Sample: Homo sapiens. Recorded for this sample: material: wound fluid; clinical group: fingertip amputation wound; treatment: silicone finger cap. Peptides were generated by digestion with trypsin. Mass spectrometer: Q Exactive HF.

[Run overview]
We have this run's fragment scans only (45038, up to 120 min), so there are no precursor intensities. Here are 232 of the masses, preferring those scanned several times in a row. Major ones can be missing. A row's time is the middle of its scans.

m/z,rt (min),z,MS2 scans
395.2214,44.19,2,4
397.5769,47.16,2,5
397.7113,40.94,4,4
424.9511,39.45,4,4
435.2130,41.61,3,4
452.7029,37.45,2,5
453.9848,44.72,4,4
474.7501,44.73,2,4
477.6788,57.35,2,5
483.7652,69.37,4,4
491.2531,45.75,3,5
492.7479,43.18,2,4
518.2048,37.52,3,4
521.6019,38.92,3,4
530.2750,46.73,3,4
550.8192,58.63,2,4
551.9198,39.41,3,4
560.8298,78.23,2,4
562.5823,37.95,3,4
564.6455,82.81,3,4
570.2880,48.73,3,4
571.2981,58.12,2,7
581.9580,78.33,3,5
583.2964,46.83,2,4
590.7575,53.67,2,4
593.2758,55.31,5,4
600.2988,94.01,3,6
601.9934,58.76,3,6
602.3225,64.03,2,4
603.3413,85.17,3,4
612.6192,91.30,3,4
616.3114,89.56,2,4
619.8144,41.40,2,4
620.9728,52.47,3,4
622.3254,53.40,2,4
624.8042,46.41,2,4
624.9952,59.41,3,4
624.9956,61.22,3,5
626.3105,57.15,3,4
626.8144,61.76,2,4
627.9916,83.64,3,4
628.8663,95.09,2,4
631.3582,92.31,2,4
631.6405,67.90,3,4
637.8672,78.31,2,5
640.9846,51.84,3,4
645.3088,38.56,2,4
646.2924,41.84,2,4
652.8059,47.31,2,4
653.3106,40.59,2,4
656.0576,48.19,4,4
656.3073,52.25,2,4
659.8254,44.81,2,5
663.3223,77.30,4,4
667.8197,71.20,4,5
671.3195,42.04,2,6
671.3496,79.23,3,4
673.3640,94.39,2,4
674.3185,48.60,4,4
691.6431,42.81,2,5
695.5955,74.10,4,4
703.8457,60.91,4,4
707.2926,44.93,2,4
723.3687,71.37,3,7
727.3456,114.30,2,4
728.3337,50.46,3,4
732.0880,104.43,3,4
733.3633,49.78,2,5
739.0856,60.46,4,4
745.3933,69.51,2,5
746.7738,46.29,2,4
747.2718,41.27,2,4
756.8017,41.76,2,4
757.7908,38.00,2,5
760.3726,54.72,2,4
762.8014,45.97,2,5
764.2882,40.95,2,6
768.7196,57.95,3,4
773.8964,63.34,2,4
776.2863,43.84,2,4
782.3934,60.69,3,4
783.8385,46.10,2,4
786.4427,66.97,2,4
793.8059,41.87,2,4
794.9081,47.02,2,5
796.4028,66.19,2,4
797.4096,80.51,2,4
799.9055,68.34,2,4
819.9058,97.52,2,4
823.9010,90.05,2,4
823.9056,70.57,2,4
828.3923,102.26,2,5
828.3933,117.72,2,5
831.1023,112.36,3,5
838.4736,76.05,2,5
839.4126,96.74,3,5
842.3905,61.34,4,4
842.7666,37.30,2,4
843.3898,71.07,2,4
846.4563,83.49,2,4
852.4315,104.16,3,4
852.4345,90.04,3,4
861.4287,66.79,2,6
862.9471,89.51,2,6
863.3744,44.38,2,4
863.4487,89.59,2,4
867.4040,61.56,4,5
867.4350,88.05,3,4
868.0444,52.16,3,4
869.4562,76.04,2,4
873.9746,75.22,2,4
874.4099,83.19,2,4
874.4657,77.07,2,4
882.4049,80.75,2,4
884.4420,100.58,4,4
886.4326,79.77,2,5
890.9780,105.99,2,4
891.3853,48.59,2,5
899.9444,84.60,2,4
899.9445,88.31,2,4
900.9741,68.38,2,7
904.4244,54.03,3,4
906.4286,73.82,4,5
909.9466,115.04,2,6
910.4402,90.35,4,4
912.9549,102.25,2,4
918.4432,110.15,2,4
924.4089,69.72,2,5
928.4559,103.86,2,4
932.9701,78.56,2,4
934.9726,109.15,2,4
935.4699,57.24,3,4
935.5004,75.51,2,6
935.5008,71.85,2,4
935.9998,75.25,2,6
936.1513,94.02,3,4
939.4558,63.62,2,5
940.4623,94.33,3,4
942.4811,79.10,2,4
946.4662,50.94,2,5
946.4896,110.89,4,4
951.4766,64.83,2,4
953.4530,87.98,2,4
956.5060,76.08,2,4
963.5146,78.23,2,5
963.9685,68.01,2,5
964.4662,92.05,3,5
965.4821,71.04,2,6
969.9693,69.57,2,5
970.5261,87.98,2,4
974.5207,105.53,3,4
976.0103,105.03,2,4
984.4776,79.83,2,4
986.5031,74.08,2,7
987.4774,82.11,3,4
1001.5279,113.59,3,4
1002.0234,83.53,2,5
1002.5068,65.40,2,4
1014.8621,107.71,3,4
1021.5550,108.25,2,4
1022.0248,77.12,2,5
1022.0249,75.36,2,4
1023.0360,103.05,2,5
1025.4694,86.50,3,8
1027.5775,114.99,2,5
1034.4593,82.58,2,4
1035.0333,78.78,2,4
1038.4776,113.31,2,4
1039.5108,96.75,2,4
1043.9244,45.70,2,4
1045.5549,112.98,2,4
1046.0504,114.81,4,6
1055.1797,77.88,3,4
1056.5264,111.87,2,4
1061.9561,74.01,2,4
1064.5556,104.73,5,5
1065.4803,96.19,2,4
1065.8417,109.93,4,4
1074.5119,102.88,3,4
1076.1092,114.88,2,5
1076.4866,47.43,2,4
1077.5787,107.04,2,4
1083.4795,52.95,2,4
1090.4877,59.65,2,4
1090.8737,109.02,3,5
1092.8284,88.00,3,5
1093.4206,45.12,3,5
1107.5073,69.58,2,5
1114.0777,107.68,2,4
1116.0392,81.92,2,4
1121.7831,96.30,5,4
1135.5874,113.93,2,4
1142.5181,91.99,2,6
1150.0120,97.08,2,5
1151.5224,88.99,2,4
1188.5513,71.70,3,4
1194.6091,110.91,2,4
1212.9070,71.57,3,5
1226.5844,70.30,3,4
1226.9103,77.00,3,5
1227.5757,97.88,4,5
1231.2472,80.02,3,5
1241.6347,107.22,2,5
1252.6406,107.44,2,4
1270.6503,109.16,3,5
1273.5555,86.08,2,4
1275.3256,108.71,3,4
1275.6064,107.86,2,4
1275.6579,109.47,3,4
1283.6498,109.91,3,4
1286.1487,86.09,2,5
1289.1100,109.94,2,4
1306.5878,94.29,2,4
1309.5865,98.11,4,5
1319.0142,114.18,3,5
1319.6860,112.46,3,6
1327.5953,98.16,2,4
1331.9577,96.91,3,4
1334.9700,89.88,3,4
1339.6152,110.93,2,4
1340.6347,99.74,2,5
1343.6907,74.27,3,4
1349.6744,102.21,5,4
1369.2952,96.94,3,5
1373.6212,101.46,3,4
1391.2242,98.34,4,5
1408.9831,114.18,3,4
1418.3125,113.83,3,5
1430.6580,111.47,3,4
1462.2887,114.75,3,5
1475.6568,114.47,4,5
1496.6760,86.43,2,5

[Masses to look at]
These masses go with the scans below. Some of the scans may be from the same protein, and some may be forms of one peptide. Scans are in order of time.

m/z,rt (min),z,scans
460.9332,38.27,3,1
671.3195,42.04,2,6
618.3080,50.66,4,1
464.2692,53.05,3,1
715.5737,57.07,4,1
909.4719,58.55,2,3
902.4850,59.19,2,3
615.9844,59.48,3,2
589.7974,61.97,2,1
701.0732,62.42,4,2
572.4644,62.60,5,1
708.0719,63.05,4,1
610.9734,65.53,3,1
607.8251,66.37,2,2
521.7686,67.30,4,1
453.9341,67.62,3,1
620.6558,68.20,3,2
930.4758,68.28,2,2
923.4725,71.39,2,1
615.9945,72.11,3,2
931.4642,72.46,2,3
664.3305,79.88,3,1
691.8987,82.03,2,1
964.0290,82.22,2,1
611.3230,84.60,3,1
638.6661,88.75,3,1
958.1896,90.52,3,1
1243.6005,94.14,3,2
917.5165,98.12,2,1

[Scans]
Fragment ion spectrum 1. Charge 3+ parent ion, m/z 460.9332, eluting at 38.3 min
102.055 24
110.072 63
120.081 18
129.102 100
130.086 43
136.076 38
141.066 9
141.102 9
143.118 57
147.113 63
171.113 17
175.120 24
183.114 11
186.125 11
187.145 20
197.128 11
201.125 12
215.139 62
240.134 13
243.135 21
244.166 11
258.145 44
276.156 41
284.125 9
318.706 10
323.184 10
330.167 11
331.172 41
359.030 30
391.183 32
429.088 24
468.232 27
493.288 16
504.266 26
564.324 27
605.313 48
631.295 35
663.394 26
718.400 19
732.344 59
Peptide: AVH[+57.0215]KAVLTIDEK
Confidence in the match: less likely
Could also be: AVHK[+57.0215]AVLTIDEK (less likely); [+57.0215]-AVHKAVLTIDEK (less likely)
Protein: Alpha-1-antitrypsin (SERPINA1, P01009), if the peptide is right
Assignments for the first candidate:
  102.055 imm. E
  110.072 imm. H
  129.102 y1-H2O
  130.086 y1-NH3
  143.118 a2
  147.113 y1
  171.113 b2
  187.145 int. LT-CO
  197.128 int. LT-H2O
  215.139 int. LT
  258.145 y2-H2O
  276.156 y2
  323.184 int. H[+57.0215]K
  330.167 int. TID
  391.183 y3
  493.288 b4
  504.266 y4
  564.324 b5
  605.313 y5
  663.394 b6
  718.400 y6

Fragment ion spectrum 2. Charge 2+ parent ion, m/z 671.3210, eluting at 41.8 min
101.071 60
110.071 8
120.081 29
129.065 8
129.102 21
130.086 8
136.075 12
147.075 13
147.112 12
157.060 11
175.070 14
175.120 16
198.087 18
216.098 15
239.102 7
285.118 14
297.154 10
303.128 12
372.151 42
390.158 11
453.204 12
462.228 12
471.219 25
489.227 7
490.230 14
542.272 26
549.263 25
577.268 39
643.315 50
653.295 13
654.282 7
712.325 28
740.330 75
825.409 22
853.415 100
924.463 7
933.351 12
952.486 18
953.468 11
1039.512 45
Peptide: SSQSVLYSS[+27.9949]NNK
Confidence in the match: more likely than not
Could also be: SSQSVLYS[+27.9949]SNNK (less likely)
Protein: Immunoglobulin kappa variable 4-1 (IGKV4-1, P06312)
Assignments for the first candidate:
  101.071 imm. Q
  129.102 y1-H2O
  130.086 y1-NH3
  136.075 imm. Y
  147.075 a2
  147.112 y1
  157.060 b2-H2O
  175.070 b2
  198.087 int. SQ-H2O
  216.098 int. SQ
  285.118 b3-H2O
  303.128 b3
  372.151 b4-H2O
  390.158 b4
  471.219 b5-H2O
  489.227 b5
  490.230 y4
  577.268 y5
  740.330 y6
  853.415 y7
  952.486 y8
  1039.512 y9

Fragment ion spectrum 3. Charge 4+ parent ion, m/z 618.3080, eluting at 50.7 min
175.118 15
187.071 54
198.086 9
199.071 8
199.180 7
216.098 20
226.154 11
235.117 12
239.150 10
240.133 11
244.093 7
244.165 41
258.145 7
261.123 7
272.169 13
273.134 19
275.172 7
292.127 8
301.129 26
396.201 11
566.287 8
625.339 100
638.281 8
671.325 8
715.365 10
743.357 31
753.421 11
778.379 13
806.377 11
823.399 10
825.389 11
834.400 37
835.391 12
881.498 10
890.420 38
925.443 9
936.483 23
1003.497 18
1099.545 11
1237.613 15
Peptide: ASQSVSSSYLTWYQQKPGQAPR via the M+1 peak
Confidence in the match: about even
Could also be: ASQSVSSSYLTWYQ[+0.9840]QKPGQAPR (less likely); ASQ[+0.9840]SVSSSYLTWYQQKPGQAPR (less likely)
Protein: Probable non-functional immunoglobulin kappa variable 3-7 (IGKV3-7, A0A075B6H7), if the peptide is right
Assignments for the first candidate:
  175.118 y1
  272.169 y2
  625.339 y6
  881.498 y8
  1099.545 b20(2+)

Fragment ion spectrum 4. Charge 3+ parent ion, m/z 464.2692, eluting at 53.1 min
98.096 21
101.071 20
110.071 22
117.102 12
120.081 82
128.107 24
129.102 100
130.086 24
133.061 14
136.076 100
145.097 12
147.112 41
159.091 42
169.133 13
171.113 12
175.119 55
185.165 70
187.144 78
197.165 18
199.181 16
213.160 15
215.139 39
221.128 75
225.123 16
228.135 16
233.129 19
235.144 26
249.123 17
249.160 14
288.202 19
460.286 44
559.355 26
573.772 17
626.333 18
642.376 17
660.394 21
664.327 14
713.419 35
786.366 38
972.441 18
Peptide: LVDK[+57.0215]FLEDVKK
Confidence in the match: less likely
Could also be: LVD[+57.0215]KFLEDVKK (less likely); LVDKFLEDVK[+57.0215]K (less likely); LVDKFLED[+57.0215]VKK (less likely)
Protein: Alpha-1-antitrypsin (SERPINA1, P01009), if the peptide is right
Assignments for the first candidate:
  120.081 imm. F
  129.102 y1-H2O
  130.086 y1-NH3
  147.112 y1
  185.165 a2
  213.160 b2
  713.419 y6-H2O

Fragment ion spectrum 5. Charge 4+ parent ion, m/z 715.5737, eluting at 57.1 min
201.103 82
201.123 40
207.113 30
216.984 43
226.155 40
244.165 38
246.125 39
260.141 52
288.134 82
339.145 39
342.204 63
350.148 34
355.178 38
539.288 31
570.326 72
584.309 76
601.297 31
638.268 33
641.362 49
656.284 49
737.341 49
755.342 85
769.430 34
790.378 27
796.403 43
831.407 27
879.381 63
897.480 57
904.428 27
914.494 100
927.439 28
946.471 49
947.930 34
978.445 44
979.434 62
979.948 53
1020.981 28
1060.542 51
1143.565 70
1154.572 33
Peptide: [+42.0106]-WQQGNVFSC[+57.0215]SVM[+15.9949]HEALHNHYTQK
Confidence in the match: less likely
Protein: Immunoglobulin gamma-1 heavy chain (P0DOX5) (or a close relative), if the peptide is right
Assignments:
  201.103 a1
  339.145 b2-H2O
  539.288 y4
  638.268 b5-H2O
  656.284 b5
  737.341 b6-H2O
  755.342 b6
  790.378 y6
  927.439 y7
  979.434 y16(2+)

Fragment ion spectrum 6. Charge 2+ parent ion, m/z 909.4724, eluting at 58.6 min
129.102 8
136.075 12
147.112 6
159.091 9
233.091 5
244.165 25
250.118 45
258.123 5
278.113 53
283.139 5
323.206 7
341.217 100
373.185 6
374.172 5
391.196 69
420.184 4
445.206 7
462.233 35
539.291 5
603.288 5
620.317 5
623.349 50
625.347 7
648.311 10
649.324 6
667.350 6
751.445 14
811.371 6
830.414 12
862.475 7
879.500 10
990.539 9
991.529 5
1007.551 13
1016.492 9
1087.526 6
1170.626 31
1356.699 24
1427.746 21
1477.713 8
Peptide: NYLAWYQQKPGQPPK
Confidence in the match: almost certain
Protein: Immunoglobulin kappa variable 4-1 (IGKV4-1, P06312)
Assignments:
  129.102 y1-H2O
  136.075 imm. Y
  147.112 y1
  159.091 imm. W
  244.165 y2
  250.118 a2
  258.123 int. AW
  278.113 b2
  283.139 int. PGQ
  323.206 y3-H2O
  341.217 y3
  373.185 b3-H2O
  374.172 b3-NH3
  391.196 b3
  420.184 int. YQQ
  445.206 b4-NH3
  462.233 b4
  620.317 a5
  623.349 y6
  648.311 b5
  751.445 y7
  811.371 b6
  862.475 y8-NH3
  879.500 y8
  990.539 y9-NH3
  1007.551 y9
  1170.626 y10
  1356.699 y11
  1427.746 y12
  1477.713 b12

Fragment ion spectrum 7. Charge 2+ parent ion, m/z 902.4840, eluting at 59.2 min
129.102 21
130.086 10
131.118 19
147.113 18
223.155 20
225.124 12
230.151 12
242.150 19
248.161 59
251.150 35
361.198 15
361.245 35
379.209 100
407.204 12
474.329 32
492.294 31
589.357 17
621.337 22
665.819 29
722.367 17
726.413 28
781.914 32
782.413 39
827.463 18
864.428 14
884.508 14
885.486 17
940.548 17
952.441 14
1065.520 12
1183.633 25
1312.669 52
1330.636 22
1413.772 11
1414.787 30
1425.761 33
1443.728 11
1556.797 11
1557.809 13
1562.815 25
Peptide: LQHLENELTHDIITK
Confidence in the match: almost certain
Protein: Alpha-1-antitrypsin (SERPINA1, P01009)
Assignments:
  129.102 y1-H2O
  130.086 y1-NH3
  147.113 y1
  223.155 int. HL-CO
  225.124 b2-NH3
  230.151 y2-H2O
  242.150 b2
  248.161 y2
  251.150 int. HL
  361.198 b3-H2O
  361.245 y3
  379.209 b3
  474.329 y4
  492.294 b4
  589.357 y5
  621.337 b5
  665.819 b11(2+)
  722.367 b12(2+)
  726.413 y6
  781.914 y13(2+)
  782.413 y13(2+) iso1
  827.463 y7
  864.428 b7
  940.548 y8
  1183.633 y10
  1312.669 y11
  1330.636 b11
  1425.761 y12
  1443.728 b12
  1556.797 b13
  1557.809 b13 iso1
  1562.815 y13

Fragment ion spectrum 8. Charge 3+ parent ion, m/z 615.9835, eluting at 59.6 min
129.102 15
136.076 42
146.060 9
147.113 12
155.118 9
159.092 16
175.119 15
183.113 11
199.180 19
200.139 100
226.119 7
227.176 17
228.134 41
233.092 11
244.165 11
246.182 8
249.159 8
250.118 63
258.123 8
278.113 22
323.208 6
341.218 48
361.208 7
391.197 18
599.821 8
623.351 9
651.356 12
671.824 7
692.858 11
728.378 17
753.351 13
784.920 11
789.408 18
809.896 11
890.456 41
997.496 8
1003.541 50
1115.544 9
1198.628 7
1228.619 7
Peptide: unknown

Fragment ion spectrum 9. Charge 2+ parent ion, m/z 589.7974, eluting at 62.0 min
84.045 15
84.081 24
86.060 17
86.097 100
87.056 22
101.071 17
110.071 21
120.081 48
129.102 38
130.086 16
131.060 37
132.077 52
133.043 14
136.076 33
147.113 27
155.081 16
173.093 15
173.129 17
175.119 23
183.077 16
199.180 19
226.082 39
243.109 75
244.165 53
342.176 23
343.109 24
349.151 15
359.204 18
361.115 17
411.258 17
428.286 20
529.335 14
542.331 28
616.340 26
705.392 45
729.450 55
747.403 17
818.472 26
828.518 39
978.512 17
Peptide: [+42.0106]-ASC[+57.0215]LYGQLPK
Confidence in the match: highly likely
Protein: Glutathione S-transferase P (GSTP1, P09211)
Assignments:
  84.045 imm. Q-NH3
  84.081 imm. K-NH3
  86.060 a1
  86.097 imm. L/I
  101.071 imm. Q
  129.102 y1-H2O
  130.086 y1-NH3
  133.043 imm. C(cam)
  136.076 imm. Y
  147.113 y1
  173.093 a2
  183.077 b2-H2O
  244.165 y2
  343.109 b3-H2O
  349.151 int. YGQ
  361.115 b3
  542.331 y5
  705.392 y6
  818.472 y7
  978.512 y8

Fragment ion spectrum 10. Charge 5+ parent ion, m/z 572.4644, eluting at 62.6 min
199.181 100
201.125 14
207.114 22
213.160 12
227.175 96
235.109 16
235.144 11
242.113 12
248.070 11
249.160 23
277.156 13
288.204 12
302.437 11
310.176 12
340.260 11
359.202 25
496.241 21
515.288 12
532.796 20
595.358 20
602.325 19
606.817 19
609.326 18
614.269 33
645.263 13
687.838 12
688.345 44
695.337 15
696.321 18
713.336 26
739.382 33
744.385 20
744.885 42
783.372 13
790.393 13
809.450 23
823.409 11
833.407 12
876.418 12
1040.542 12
Peptide: WQQGNVFSC[+57.0215]SVMH[+57.0215]EALHNHYTQK
Confidence in the match: less likely
Could also be: WQQGNVFSC[+57.0215]SVMHE[+57.0215]ALHNHYTQK (less likely); WQQGNVFSC[+57.0215]SVM[+57.0215]HEALHNHYTQK (less likely)
Protein: Immunoglobulin gamma-1 heavy chain (P0DOX5) (or a close relative), if the peptide is right
Assignments for the first candidate:
  614.269 b5
  695.337 b6-H2O
  696.321 b6-NH3
  713.336 b6
  783.372 y12(2+)
  790.393 y6
  876.418 y14(2+)
  1040.542 y8

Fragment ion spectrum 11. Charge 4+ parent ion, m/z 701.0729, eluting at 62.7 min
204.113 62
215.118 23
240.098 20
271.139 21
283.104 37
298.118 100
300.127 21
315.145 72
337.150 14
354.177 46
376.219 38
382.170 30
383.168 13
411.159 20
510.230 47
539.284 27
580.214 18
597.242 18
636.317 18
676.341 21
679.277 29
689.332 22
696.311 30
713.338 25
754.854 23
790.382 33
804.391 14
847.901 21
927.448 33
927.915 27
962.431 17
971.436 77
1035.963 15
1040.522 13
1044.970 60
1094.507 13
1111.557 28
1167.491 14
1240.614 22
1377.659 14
Peptide: WQQGNVFSC[+57.0215]SVMHEALHNHYTQK
Confidence in the match: almost certain
Protein: Immunoglobulin gamma-1 heavy chain (P0DOX5) (or a close relative)
Assignments:
  271.139 int. GNV
  298.118 b2-NH3
  300.127 int. QGN
  315.145 b2
  376.219 y3
  539.284 y4
  597.242 b5-NH3
  676.341 y5
  689.332 y11(2+)
  696.311 b6-NH3
  713.338 b6
  754.854 y12(2+)
  790.382 y6
  804.391 y13(2+)
  847.901 y14(2+)
  927.448 y7
  927.915 y15(2+)
  962.431 y16-H2O(2+)
  971.436 y16(2+)
  1035.963 y17-H2O(2+)
  1040.522 y8
  1044.970 y17(2+)
  1094.507 y18(2+)
  1111.557 y9
  1240.614 y10
  1377.659 y11

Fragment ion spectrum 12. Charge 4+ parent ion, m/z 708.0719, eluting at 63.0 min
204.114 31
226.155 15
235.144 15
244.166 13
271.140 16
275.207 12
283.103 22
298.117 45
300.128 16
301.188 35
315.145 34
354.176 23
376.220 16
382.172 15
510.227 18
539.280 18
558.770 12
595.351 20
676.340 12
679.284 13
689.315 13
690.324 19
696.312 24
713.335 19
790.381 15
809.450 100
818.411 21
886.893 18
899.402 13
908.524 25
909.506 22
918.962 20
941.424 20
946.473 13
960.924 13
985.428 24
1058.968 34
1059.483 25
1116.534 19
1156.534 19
Peptide: WQQGNVFSC[+57.0215]S[+27.9949]VMHEALHNHYTQK
Confidence in the match: less likely
Could also be: WQQGNVFS[+27.9949]C[+57.0215]SVMHEALHNHYTQK (less likely)
Protein: Immunoglobulin gamma-1 heavy chain (P0DOX5) (or a close relative), if the peptide is right
Assignments for the first candidate:
  271.140 int. GNV
  298.117 b2-NH3
  300.128 int. QGN
  315.145 b2
  376.220 y3
  539.280 y4
  676.340 y5
  696.312 b6-NH3
  713.335 b6
  790.381 y6
  985.428 y16(2+)
  1058.968 y17(2+)

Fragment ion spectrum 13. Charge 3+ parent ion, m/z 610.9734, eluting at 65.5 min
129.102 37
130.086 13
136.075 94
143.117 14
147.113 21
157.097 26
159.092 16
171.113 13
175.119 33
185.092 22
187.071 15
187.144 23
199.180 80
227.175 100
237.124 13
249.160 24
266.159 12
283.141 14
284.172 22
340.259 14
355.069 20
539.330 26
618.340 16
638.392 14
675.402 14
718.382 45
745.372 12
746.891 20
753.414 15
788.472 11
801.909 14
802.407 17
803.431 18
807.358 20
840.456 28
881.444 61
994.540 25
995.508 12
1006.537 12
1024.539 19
Peptide: SPYPTFNPSSDVAALHK
Confidence in the match: almost certain
Protein: Annexin A1 (ANXA1, P04083)
Assignments:
  129.102 y1-H2O
  130.086 y1-NH3
  136.075 imm. Y
  147.113 y1
  157.097 a2
  185.092 b2
  266.159 y2-H2O
  284.172 y2
  539.330 y5
  638.392 y6
  753.414 y7
  807.358 b7
  840.456 y8
  1006.537 y10-H2O
  1024.539 y10

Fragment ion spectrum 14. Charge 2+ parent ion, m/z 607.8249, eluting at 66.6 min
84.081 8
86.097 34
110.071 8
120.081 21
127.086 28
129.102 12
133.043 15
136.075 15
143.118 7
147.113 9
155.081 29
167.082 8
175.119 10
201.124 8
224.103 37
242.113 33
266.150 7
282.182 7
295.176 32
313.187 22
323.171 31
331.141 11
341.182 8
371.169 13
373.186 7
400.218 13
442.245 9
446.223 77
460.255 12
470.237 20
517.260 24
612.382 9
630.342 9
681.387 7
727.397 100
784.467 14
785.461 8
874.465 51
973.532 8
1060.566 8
Peptide: GPSVFPLAPS[+27.9949]SK
Confidence in the match: about even
Could also be: GPSVFPLAPSS[+27.9949]K (about even)
Protein: Immunoglobulin gamma-1 heavy chain (P0DOX5) (or a close relative)
Assignments for the first candidate:
  84.081 imm. K-NH3
  86.097 imm. L/I
  120.081 imm. F
  127.086 a2
  129.102 y1-H2O
  147.113 y1
  155.081 b2
  224.103 b3-H2O
  242.113 b3
  282.182 int. PLA
  313.187 a4
  323.171 b4-H2O
  341.182 b4
  446.223 y4
  470.237 b5-H2O
  517.260 y5
  630.342 y6
  727.397 y7
  874.465 y8
  973.532 y9
  1060.566 y10

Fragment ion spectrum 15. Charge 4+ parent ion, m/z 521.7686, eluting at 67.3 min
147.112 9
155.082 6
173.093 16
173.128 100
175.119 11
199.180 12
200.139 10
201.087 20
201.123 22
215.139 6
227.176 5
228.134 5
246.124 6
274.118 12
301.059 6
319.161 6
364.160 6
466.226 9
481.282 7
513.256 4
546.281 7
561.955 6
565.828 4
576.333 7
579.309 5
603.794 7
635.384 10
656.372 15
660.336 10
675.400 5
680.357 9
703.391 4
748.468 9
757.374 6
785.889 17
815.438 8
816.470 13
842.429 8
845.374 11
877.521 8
Peptide: SLAELGGHLDQQVEEFRR
Confidence in the match: highly likely
Protein: Apolipoprotein A-IV (APOA4, P06727)
Assignments:
  173.093 int. AE-CO
  173.128 a2
  175.119 y1
  200.139 int. QV-CO
  201.087 int. AE
  201.123 b2
  228.134 int. QV
  546.281 y8(2+)
  561.955 y14(3+)
  603.794 y9(2+)
  660.336 y10(2+)
  757.374 y12(2+)
  785.889 y13(2+)
  842.429 y14(2+)

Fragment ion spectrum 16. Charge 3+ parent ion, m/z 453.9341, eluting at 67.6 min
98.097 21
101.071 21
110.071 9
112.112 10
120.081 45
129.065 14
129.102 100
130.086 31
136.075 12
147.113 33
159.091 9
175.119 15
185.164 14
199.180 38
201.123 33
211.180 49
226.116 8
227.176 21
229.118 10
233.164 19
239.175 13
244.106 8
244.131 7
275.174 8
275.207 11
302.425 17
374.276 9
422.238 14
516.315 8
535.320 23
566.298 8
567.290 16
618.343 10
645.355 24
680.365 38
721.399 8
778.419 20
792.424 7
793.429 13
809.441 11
Peptide: [+26.0157]-LVDKFLEDVKK
Confidence in the match: more likely than not
Protein: Alpha-1-antitrypsin (SERPINA1, P01009), if the peptide is right
Assignments:
  112.112 a1
  120.081 imm. F
  129.102 y1-H2O
  130.086 y1-NH3
  147.113 y1
  211.180 a2
  239.175 b2
  275.207 y2
  374.276 y3
  618.343 y5

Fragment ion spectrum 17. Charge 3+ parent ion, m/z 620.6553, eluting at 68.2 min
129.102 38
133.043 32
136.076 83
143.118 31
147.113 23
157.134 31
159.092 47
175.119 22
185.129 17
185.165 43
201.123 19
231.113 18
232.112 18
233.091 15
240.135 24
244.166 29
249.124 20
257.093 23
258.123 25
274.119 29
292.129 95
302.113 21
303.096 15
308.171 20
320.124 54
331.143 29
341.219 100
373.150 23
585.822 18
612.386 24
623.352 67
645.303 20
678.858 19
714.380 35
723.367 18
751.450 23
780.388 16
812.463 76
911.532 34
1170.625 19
Against scan 6, this peptide measures about 42.01 Da heavier. Recurring here: that scan's y1, y2, y3, y6, y7 and y10. Moved by the same mass: scan 6's b2 to 320.124.
Peptide: [+42.0106]-NYLAWYQQKPGQPPK
Confidence in the match: about even
Protein: Immunoglobulin kappa variable 4-1 (IGKV4-1, P06312), if the peptide is right
Assignments:
  129.102 y1-H2O
  136.076 imm. Y
  147.113 y1
  157.134 int. LA-CO
  159.092 imm. W
  185.129 int. LA
  244.166 y2
  258.123 int. AW
  292.129 a2
  302.113 b2-H2O
  303.096 b2-NH3
  320.124 b2
  341.219 y3
  585.822 y10(2+)
  623.352 y6
  678.858 y11(2+)
  714.380 y12(2+)
  751.450 y7
  1170.625 y10

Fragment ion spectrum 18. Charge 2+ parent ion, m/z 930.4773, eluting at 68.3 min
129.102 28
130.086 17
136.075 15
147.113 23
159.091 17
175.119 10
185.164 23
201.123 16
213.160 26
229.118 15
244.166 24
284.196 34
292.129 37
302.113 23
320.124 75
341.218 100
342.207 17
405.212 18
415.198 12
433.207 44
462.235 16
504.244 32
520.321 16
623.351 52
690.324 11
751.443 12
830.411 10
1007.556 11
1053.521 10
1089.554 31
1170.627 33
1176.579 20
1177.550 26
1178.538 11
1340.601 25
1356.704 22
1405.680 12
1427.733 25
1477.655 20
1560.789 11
Relative to scan 6, the neutral mass is about 42.01 Da heavier. Shared peaks include that scan's y2, y3, y6, y7, y9, y10, y11 and y12. Moved by the same mass: that scan's b2 to 320.124, b3 to 433.207, b4 to 504.244, b5 to 690.324.
Peptide: [+42.0106]-NYLAWYQQKPGQPPK
Confidence in the match: highly likely
Protein: Immunoglobulin kappa variable 4-1 (IGKV4-1, P06312)
Assignments:
  129.102 y1-H2O
  130.086 y1-NH3
  136.075 imm. Y
  147.113 y1
  159.091 imm. W
  244.166 y2
  292.129 a2
  302.113 b2-H2O
  320.124 b2
  341.218 y3
  405.212 a3
  415.198 b3-H2O
  433.207 b3
  504.244 b4
  623.351 y6
  690.324 b5
  751.443 y7
  1007.556 y9
  1170.627 y10
  1356.704 y11
  1427.733 y12

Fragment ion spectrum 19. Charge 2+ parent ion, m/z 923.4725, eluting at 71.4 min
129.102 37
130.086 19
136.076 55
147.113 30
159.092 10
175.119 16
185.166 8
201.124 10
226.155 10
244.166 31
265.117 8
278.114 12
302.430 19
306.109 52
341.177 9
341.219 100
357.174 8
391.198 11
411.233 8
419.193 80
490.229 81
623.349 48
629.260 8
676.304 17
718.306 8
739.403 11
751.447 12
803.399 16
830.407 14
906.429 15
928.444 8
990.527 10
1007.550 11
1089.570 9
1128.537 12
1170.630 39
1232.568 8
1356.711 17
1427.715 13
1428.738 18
Compared with scan 6, this peptide measures about 28.00 Da heavier. Recurring here: that scan's y1, y2, y3, y6, y7, y9, y10 and y11. Shifted by that mass: that scan's b2 to 306.109, b3 to 419.193, b4 to 490.229, b5 to 676.304.
Peptide: [+27.9949]-NYLAWYQQKPGQPPK
Confidence in the match: highly likely
Protein: Immunoglobulin kappa variable 4-1 (IGKV4-1, P06312)
Assignments:
  129.102 y1-H2O
  130.086 y1-NH3
  136.076 imm. Y
  147.113 y1
  159.092 imm. W
  226.155 y2-H2O
  244.166 y2
  278.114 a2
  306.109 b2
  341.219 y3
  391.198 a3
  411.233 int. QKPG
  419.193 b3
  490.229 b4
  623.349 y6
  676.304 b5
  751.447 y7
  990.527 y9-NH3
  1007.550 y9
  1170.630 y10
  1356.711 y11

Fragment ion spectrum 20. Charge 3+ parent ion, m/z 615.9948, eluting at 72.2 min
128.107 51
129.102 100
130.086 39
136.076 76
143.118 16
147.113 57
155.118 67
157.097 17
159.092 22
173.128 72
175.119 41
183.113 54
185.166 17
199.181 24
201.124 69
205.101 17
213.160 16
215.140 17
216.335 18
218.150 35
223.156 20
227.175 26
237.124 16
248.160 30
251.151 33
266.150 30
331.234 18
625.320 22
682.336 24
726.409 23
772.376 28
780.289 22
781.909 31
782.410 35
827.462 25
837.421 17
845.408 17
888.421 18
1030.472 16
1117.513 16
Peptide: [+42.0106]-LQHLENELTHDIITK
Confidence in the match: less likely
Protein: Alpha-1-antitrypsin (SERPINA1, P01009), if the peptide is right
Assignments:
  128.107 a1
  129.102 y1-H2O
  130.086 y1-NH3
  147.113 y1
  248.160 y2
  266.150 b2-H2O
  726.409 y6
  781.909 y13(2+)
  782.410 y13(2+) iso1
  827.462 y7
  837.421 y14-NH3(2+)
  888.421 b7-H2O

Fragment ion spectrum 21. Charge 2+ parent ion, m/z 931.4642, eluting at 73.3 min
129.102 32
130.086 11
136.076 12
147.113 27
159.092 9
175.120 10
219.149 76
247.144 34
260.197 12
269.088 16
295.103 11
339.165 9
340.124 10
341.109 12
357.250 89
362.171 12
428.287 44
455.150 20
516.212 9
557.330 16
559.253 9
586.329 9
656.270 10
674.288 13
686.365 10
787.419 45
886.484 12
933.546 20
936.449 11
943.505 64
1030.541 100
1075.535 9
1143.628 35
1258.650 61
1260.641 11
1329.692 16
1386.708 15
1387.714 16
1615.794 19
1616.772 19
Peptide: VFS[+27.9949]NGADLSGVTEEAPLK
Confidence in the match: highly likely
Protein: Alpha-1-antitrypsin (SERPINA1, P01009)
Assignments:
  129.102 y1-H2O
  130.086 y1-NH3
  147.113 y1
  219.149 a2
  247.144 b2
  260.197 y2
  357.250 y3
  362.171 b3
  428.287 y4
  516.212 b5-NH3
  557.330 y5
  686.365 y6
  787.419 y7
  886.484 y8
  943.505 y9
  1030.541 y10
  1143.628 y11
  1258.650 y12
  1329.692 y13
  1386.708 y14
  1387.714 y14 iso1
  1615.794 y16

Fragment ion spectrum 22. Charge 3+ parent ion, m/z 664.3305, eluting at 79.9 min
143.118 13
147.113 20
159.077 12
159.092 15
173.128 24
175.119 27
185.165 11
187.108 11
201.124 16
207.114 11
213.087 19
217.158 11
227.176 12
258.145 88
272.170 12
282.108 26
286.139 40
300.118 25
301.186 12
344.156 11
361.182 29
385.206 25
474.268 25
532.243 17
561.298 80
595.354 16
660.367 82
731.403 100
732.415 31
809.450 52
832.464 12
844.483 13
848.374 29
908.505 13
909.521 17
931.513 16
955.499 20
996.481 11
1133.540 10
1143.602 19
Peptide: GDIVM[+15.9949]TQSPDSLAVSLGER
Confidence in the match: almost certain
Protein: Immunoglobulin kappa variable 4-1 (IGKV4-1, P06312)
Assignments:
  173.128 int. SL-CO
  175.119 y1
  187.108 int. VS
  201.124 int. SL
  213.087 int. PD
  258.145 a3
  282.108 int. SPD-H2O
  286.139 b3
  300.118 int. SPD
  344.156 y3-NH3
  361.182 y3
  385.206 b4
  474.268 y4
  532.243 b5
  561.298 y5
  660.367 y6
  731.403 y7
  844.483 y8
  848.374 b8
  931.513 y9
  1143.602 y11

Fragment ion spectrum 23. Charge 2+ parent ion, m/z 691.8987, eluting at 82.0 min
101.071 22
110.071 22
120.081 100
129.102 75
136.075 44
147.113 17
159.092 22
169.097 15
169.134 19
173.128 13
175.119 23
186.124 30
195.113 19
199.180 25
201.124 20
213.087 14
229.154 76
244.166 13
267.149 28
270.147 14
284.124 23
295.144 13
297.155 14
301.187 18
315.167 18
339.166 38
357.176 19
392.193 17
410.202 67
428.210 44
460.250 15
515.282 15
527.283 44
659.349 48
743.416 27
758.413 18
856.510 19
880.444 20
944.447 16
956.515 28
Peptide: [+42.0106]-LGGSAVISLEGKPL
Confidence in the match: about even
Protein: Cofilin-1 (CFL1, P23528), if the peptide is right
Assignments:
  195.113 b2-H2O
  229.154 y2
  270.147 b3
  297.155 int. EGK-H2O
  315.167 int. EGK
  339.166 b4-H2O
  357.176 b4
  410.202 b5-H2O
  428.210 b5
  527.283 b6
  743.416 y7
  856.510 y8

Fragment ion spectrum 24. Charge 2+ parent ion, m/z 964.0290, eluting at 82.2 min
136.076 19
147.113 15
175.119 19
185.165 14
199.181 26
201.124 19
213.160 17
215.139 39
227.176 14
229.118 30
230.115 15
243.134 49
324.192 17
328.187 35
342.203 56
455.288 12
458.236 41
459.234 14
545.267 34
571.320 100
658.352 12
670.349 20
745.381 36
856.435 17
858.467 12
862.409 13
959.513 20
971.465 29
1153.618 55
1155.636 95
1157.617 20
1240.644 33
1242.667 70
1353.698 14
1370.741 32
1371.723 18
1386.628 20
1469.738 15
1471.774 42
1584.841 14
Peptide: TQSALALSRARSTNVHSK
Confidence in the match: less likely
Could also be: QGRLRPTVC[+57.0215]GVEELRR via the M+1 peak (less likely)
Protein: Unconventional myosin-XVIIIb (MYO18B, Q8IUG5), if the peptide is right
Assignments for the first candidate:
  147.113 y1
  230.115 b2
  1155.636 b11
  1242.667 b12

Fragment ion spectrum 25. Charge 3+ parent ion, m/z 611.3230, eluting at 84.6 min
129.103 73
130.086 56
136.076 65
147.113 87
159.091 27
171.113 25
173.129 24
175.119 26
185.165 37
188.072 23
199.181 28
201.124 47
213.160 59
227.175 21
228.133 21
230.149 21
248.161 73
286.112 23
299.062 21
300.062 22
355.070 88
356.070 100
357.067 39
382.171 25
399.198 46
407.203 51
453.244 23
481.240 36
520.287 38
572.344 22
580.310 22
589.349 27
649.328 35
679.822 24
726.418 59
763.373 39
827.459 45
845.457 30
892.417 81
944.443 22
Compared with scan 7, the neutral mass is about 27.99 Da heavier. The peaks in common include that scan's y1, y2, y5, y6 and y7. Shifted by that mass, divided by the ion's charge: that scan's b3 to 407.203, b4 to 520.287, b5 to 649.328, b7 to 892.417, b11(2+) to 679.822.
Peptide: [+27.9949]-LQHLENELTHDIITK
Confidence in the match: highly likely
Protein: Alpha-1-antitrypsin (SERPINA1, P01009)
Assignments:
  129.103 y1-H2O
  130.086 y1-NH3
  147.113 y1
  230.149 y2-H2O
  248.161 y2
  407.203 b3
  481.240 int. ELTH
  520.287 b4
  589.349 y5
  649.328 b5
  679.822 b11(2+)
  726.418 y6
  763.373 b6
  827.459 y7
  892.417 b7

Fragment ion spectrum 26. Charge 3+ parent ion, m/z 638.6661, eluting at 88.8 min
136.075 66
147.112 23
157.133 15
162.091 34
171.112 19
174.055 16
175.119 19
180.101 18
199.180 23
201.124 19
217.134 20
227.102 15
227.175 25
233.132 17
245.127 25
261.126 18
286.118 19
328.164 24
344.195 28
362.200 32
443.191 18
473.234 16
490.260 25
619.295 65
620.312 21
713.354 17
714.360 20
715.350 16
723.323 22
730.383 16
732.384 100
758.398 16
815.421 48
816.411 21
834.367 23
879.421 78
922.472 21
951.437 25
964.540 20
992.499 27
Peptide: FNK[+42.0106]PFVFLM[+15.9949]IEQNTK
Confidence in the match: about even
Could also be: [+42.0106]-FNKPFVFLM[+15.9949]IEQNTK (less likely)
Protein: Alpha-1-antitrypsin (SERPINA1, P01009), if the peptide is right
Assignments for the first candidate:
  147.112 y1
  217.134 int. PF-CO
  233.132 int. LM[+15.9949]-CO
  245.127 int. PF
  261.126 int. LM[+15.9949]
  344.195 y3-H2O
  362.200 y3
  473.234 y4-NH3
  490.260 y4
  619.295 y5
  714.360 y6-H2O
  715.350 y6-NH3
  732.384 y6
  758.398 b6-NH3
  815.421 y7-CH4SO
  879.421 y7
  922.472 b7
  992.499 y8

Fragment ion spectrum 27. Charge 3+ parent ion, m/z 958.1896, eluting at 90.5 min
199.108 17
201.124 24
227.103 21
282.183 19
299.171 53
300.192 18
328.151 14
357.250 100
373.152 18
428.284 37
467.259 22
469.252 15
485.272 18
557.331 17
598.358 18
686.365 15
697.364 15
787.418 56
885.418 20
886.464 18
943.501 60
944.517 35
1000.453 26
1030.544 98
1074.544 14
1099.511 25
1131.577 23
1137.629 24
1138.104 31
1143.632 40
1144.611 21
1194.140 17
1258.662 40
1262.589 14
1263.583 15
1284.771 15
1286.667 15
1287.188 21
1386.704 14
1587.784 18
Compared with scan 21, this peptide measures about 1010.63 Da heavier. Recurring here: scan 21's y5, y6, y7, y9, y10, y11, y12 and y14.
Peptide: SVLGQLGITK[+42.0470]VFSNGADLSGVTEEAPLK
Confidence in the match: more likely than not
Protein: Alpha-1-antitrypsin (SERPINA1, P01009), if the peptide is right
Assignments:
  201.124 int. LS
  282.183 b3-H2O
  299.171 int. LGQ
  300.192 b3
  357.250 y3
  428.284 y4
  467.259 b5-H2O
  485.272 b5
  557.331 y5
  598.358 b6
  686.365 y6
  787.418 y7
  943.501 y9
  1030.544 y10
  1138.104 y22(2+)
  1143.632 y11
  1258.662 y12
  1287.188 y25(2+)
  1386.704 y14
  1587.784 y16

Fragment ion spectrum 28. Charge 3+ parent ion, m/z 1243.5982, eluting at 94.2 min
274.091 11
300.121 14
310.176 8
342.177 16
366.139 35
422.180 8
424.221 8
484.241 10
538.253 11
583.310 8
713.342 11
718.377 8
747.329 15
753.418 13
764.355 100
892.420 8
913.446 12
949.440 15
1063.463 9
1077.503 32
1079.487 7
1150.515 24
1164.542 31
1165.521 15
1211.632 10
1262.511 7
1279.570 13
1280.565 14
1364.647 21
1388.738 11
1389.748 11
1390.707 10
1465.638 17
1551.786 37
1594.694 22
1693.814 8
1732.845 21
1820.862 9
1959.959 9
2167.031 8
Peptide: NQVSLTC[+57.0215]LVK[+42.0470]GFYPSDIAVEWESNGQPENNYK
Confidence in the match: less likely
Protein: Immunoglobulin gamma-1 heavy chain (P0DOX5) (or a close relative), if the peptide is right
Assignments:
  300.121 int. PSD
  310.176 y2
  342.177 b3
  424.221 y3
  484.241 int. PSDIA
  538.253 y4
  583.310 int. PSDIAV
  747.329 y6-NH3
  764.355 y6
  892.420 y7
  949.440 y8
  1063.463 y9
  1150.515 y10
  1262.511 y11-NH3
  1279.570 y11
  1280.565 y11 iso1
  1389.748 b12
  1390.707 b24(2+)
  1465.638 y12
  1594.694 y13

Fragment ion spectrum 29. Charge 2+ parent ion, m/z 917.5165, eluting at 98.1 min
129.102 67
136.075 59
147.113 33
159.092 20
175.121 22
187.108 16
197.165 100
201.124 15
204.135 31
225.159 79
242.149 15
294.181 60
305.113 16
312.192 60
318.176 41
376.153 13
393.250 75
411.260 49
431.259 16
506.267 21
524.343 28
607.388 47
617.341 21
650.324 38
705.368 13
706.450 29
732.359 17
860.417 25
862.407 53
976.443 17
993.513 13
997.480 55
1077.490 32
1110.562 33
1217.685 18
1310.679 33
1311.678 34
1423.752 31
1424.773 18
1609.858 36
Peptide: [+26.0157]-VVSVLTVLHQDWLNGK
Confidence in the match: highly likely
Protein: Immunoglobulin gamma-1 heavy chain (P0DOX5) (or a close relative)
Assignments:
  129.102 y1-H2O
  147.113 y1
  159.092 imm. W
  187.108 y2-NH3
  197.165 a2
  201.124 int. TV
  204.135 y2
  225.159 b2
  294.181 b3-H2O
  312.192 b3
  318.176 y3
  393.250 b4-H2O
  411.260 b4
  431.259 y4
  524.343 b5
  607.388 b6-H2O
  617.341 y5
  706.450 b7-H2O
  732.359 y6
  860.417 y7
  997.480 y8
  1110.562 y9
  1217.685 b11
  1310.679 y11
  1311.678 y11 iso1
  1423.752 y12
  1609.858 y14

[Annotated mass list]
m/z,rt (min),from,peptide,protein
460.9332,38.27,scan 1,AVH[+57.0215]KAVLTIDEK (only a guess),"SERPINA1, if the peptide is right"
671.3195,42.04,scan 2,SSQSVLYSS[+27.9949]NNK (site uncertain),IGKV4-1
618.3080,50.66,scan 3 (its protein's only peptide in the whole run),ASQSVSSSYLTWYQQKPGQAPR via the M+1 peak (only a guess),"IGKV3-7, if the peptide is right (rests on one peptide)"
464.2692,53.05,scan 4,LVDK[+57.0215]FLEDVKK (only a guess),"SERPINA1, if the peptide is right"
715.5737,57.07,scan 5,[+42.0106]-WQQGNVFSC[+57.0215]SVM[+15.9949]HEALHNHYTQK (only a guess),"Immunoglobulin gamma-1 heavy chain (P0DOX5) (or a close relative), if the peptide is right"
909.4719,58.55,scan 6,NYLAWYQQKPGQPPK,IGKV4-1
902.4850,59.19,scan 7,LQHLENELTHDIITK,SERPINA1
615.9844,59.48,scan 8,unlabelled,-
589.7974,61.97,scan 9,[+42.0106]-ASC[+57.0215]LYGQLPK,GSTP1
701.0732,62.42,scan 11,WQQGNVFSC[+57.0215]SVMHEALHNHYTQK,Immunoglobulin gamma-1 heavy chain (P0DOX5) (or a close relative)
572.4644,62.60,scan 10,WQQGNVFSC[+57.0215]SVMH[+57.0215]EALHNHYTQK (only a guess),"Immunoglobulin gamma-1 heavy chain (P0DOX5) (or a close relative), if the peptide is right"
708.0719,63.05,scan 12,WQQGNVFSC[+57.0215]S[+27.9949]VMHEALHNHYTQK (only a guess),"Immunoglobulin gamma-1 heavy chain (P0DOX5) (or a close relative), if the peptide is right"
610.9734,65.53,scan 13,SPYPTFNPSSDVAALHK,ANXA1
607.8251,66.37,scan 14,GPSVFPLAPS[+27.9949]SK (site uncertain),Immunoglobulin gamma-1 heavy chain (P0DOX5) (or a close relative)
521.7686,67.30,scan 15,SLAELGGHLDQQVEEFRR,APOA4
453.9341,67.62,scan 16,[+26.0157]-LVDKFLEDVKK (uncertain),"SERPINA1, if the peptide is right"
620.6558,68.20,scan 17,[+42.0106]-NYLAWYQQKPGQPPK (uncertain),"IGKV4-1, if the peptide is right"
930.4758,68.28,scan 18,[+42.0106]-NYLAWYQQKPGQPPK,IGKV4-1
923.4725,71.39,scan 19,[+27.9949]-NYLAWYQQKPGQPPK,IGKV4-1
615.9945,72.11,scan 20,[+42.0106]-LQHLENELTHDIITK (only a guess),"SERPINA1, if the peptide is right"
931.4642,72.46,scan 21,VFS[+27.9949]NGADLSGVTEEAPLK,SERPINA1
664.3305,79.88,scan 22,GDIVM[+15.9949]TQSPDSLAVSLGER,IGKV4-1
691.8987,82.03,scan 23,[+42.0106]-LGGSAVISLEGKPL (only a guess),"CFL1, if the peptide is right"
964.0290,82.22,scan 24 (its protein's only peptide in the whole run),TQSALALSRARSTNVHSK (only a guess),"MYO18B, if the peptide is right (rests on one peptide)"
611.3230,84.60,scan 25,[+27.9949]-LQHLENELTHDIITK,SERPINA1
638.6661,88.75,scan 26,FNK[+42.0106]PFVFLM[+15.9949]IEQNTK (only a guess),"SERPINA1, if the peptide is right"
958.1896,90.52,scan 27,SVLGQLGITK[+42.0470]VFSNGADLSGVTEEAPLK (uncertain),"SERPINA1, if the peptide is right"
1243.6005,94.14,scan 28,NQVSLTC[+57.0215]LVK[+42.0470]GFYPSDIAVEWESNGQPENNYK (only a guess),"Immunoglobulin gamma-1 heavy chain (P0DOX5) (or a close relative), if the peptide is right"
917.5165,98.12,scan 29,[+26.0157]-VVSVLTVLHQDWLNGK,Immunoglobulin gamma-1 heavy chain (P0DOX5) (or a close relative)

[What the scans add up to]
- Scans 2, 6, 18, 19 and 22: 3 peptides of Immunoglobulin kappa variable 4-1 (IGKV4-1, P06312). These scans cover residues 20-38 and 45-71 of its 121 residues. Scan 17 may belong here too.
- Scans 7, 21 and 25: 2 peptides of Alpha-1-antitrypsin (SERPINA1, P01009). These scans cover residues 284-298 and 335-352 of its 418 residues. Scans 1, 4, 16, 20, 26 and 27 may belong here too.
- Scans 11, 14 and 29: 3 peptides of Immunoglobulin gamma-1 heavy chain (P0DOX5). These scans cover residues 124-135, 304-319 and 419-441 of its 449 residues. Each could also come from a close relative. Scans 5, 10, 12 and 28 may belong here too.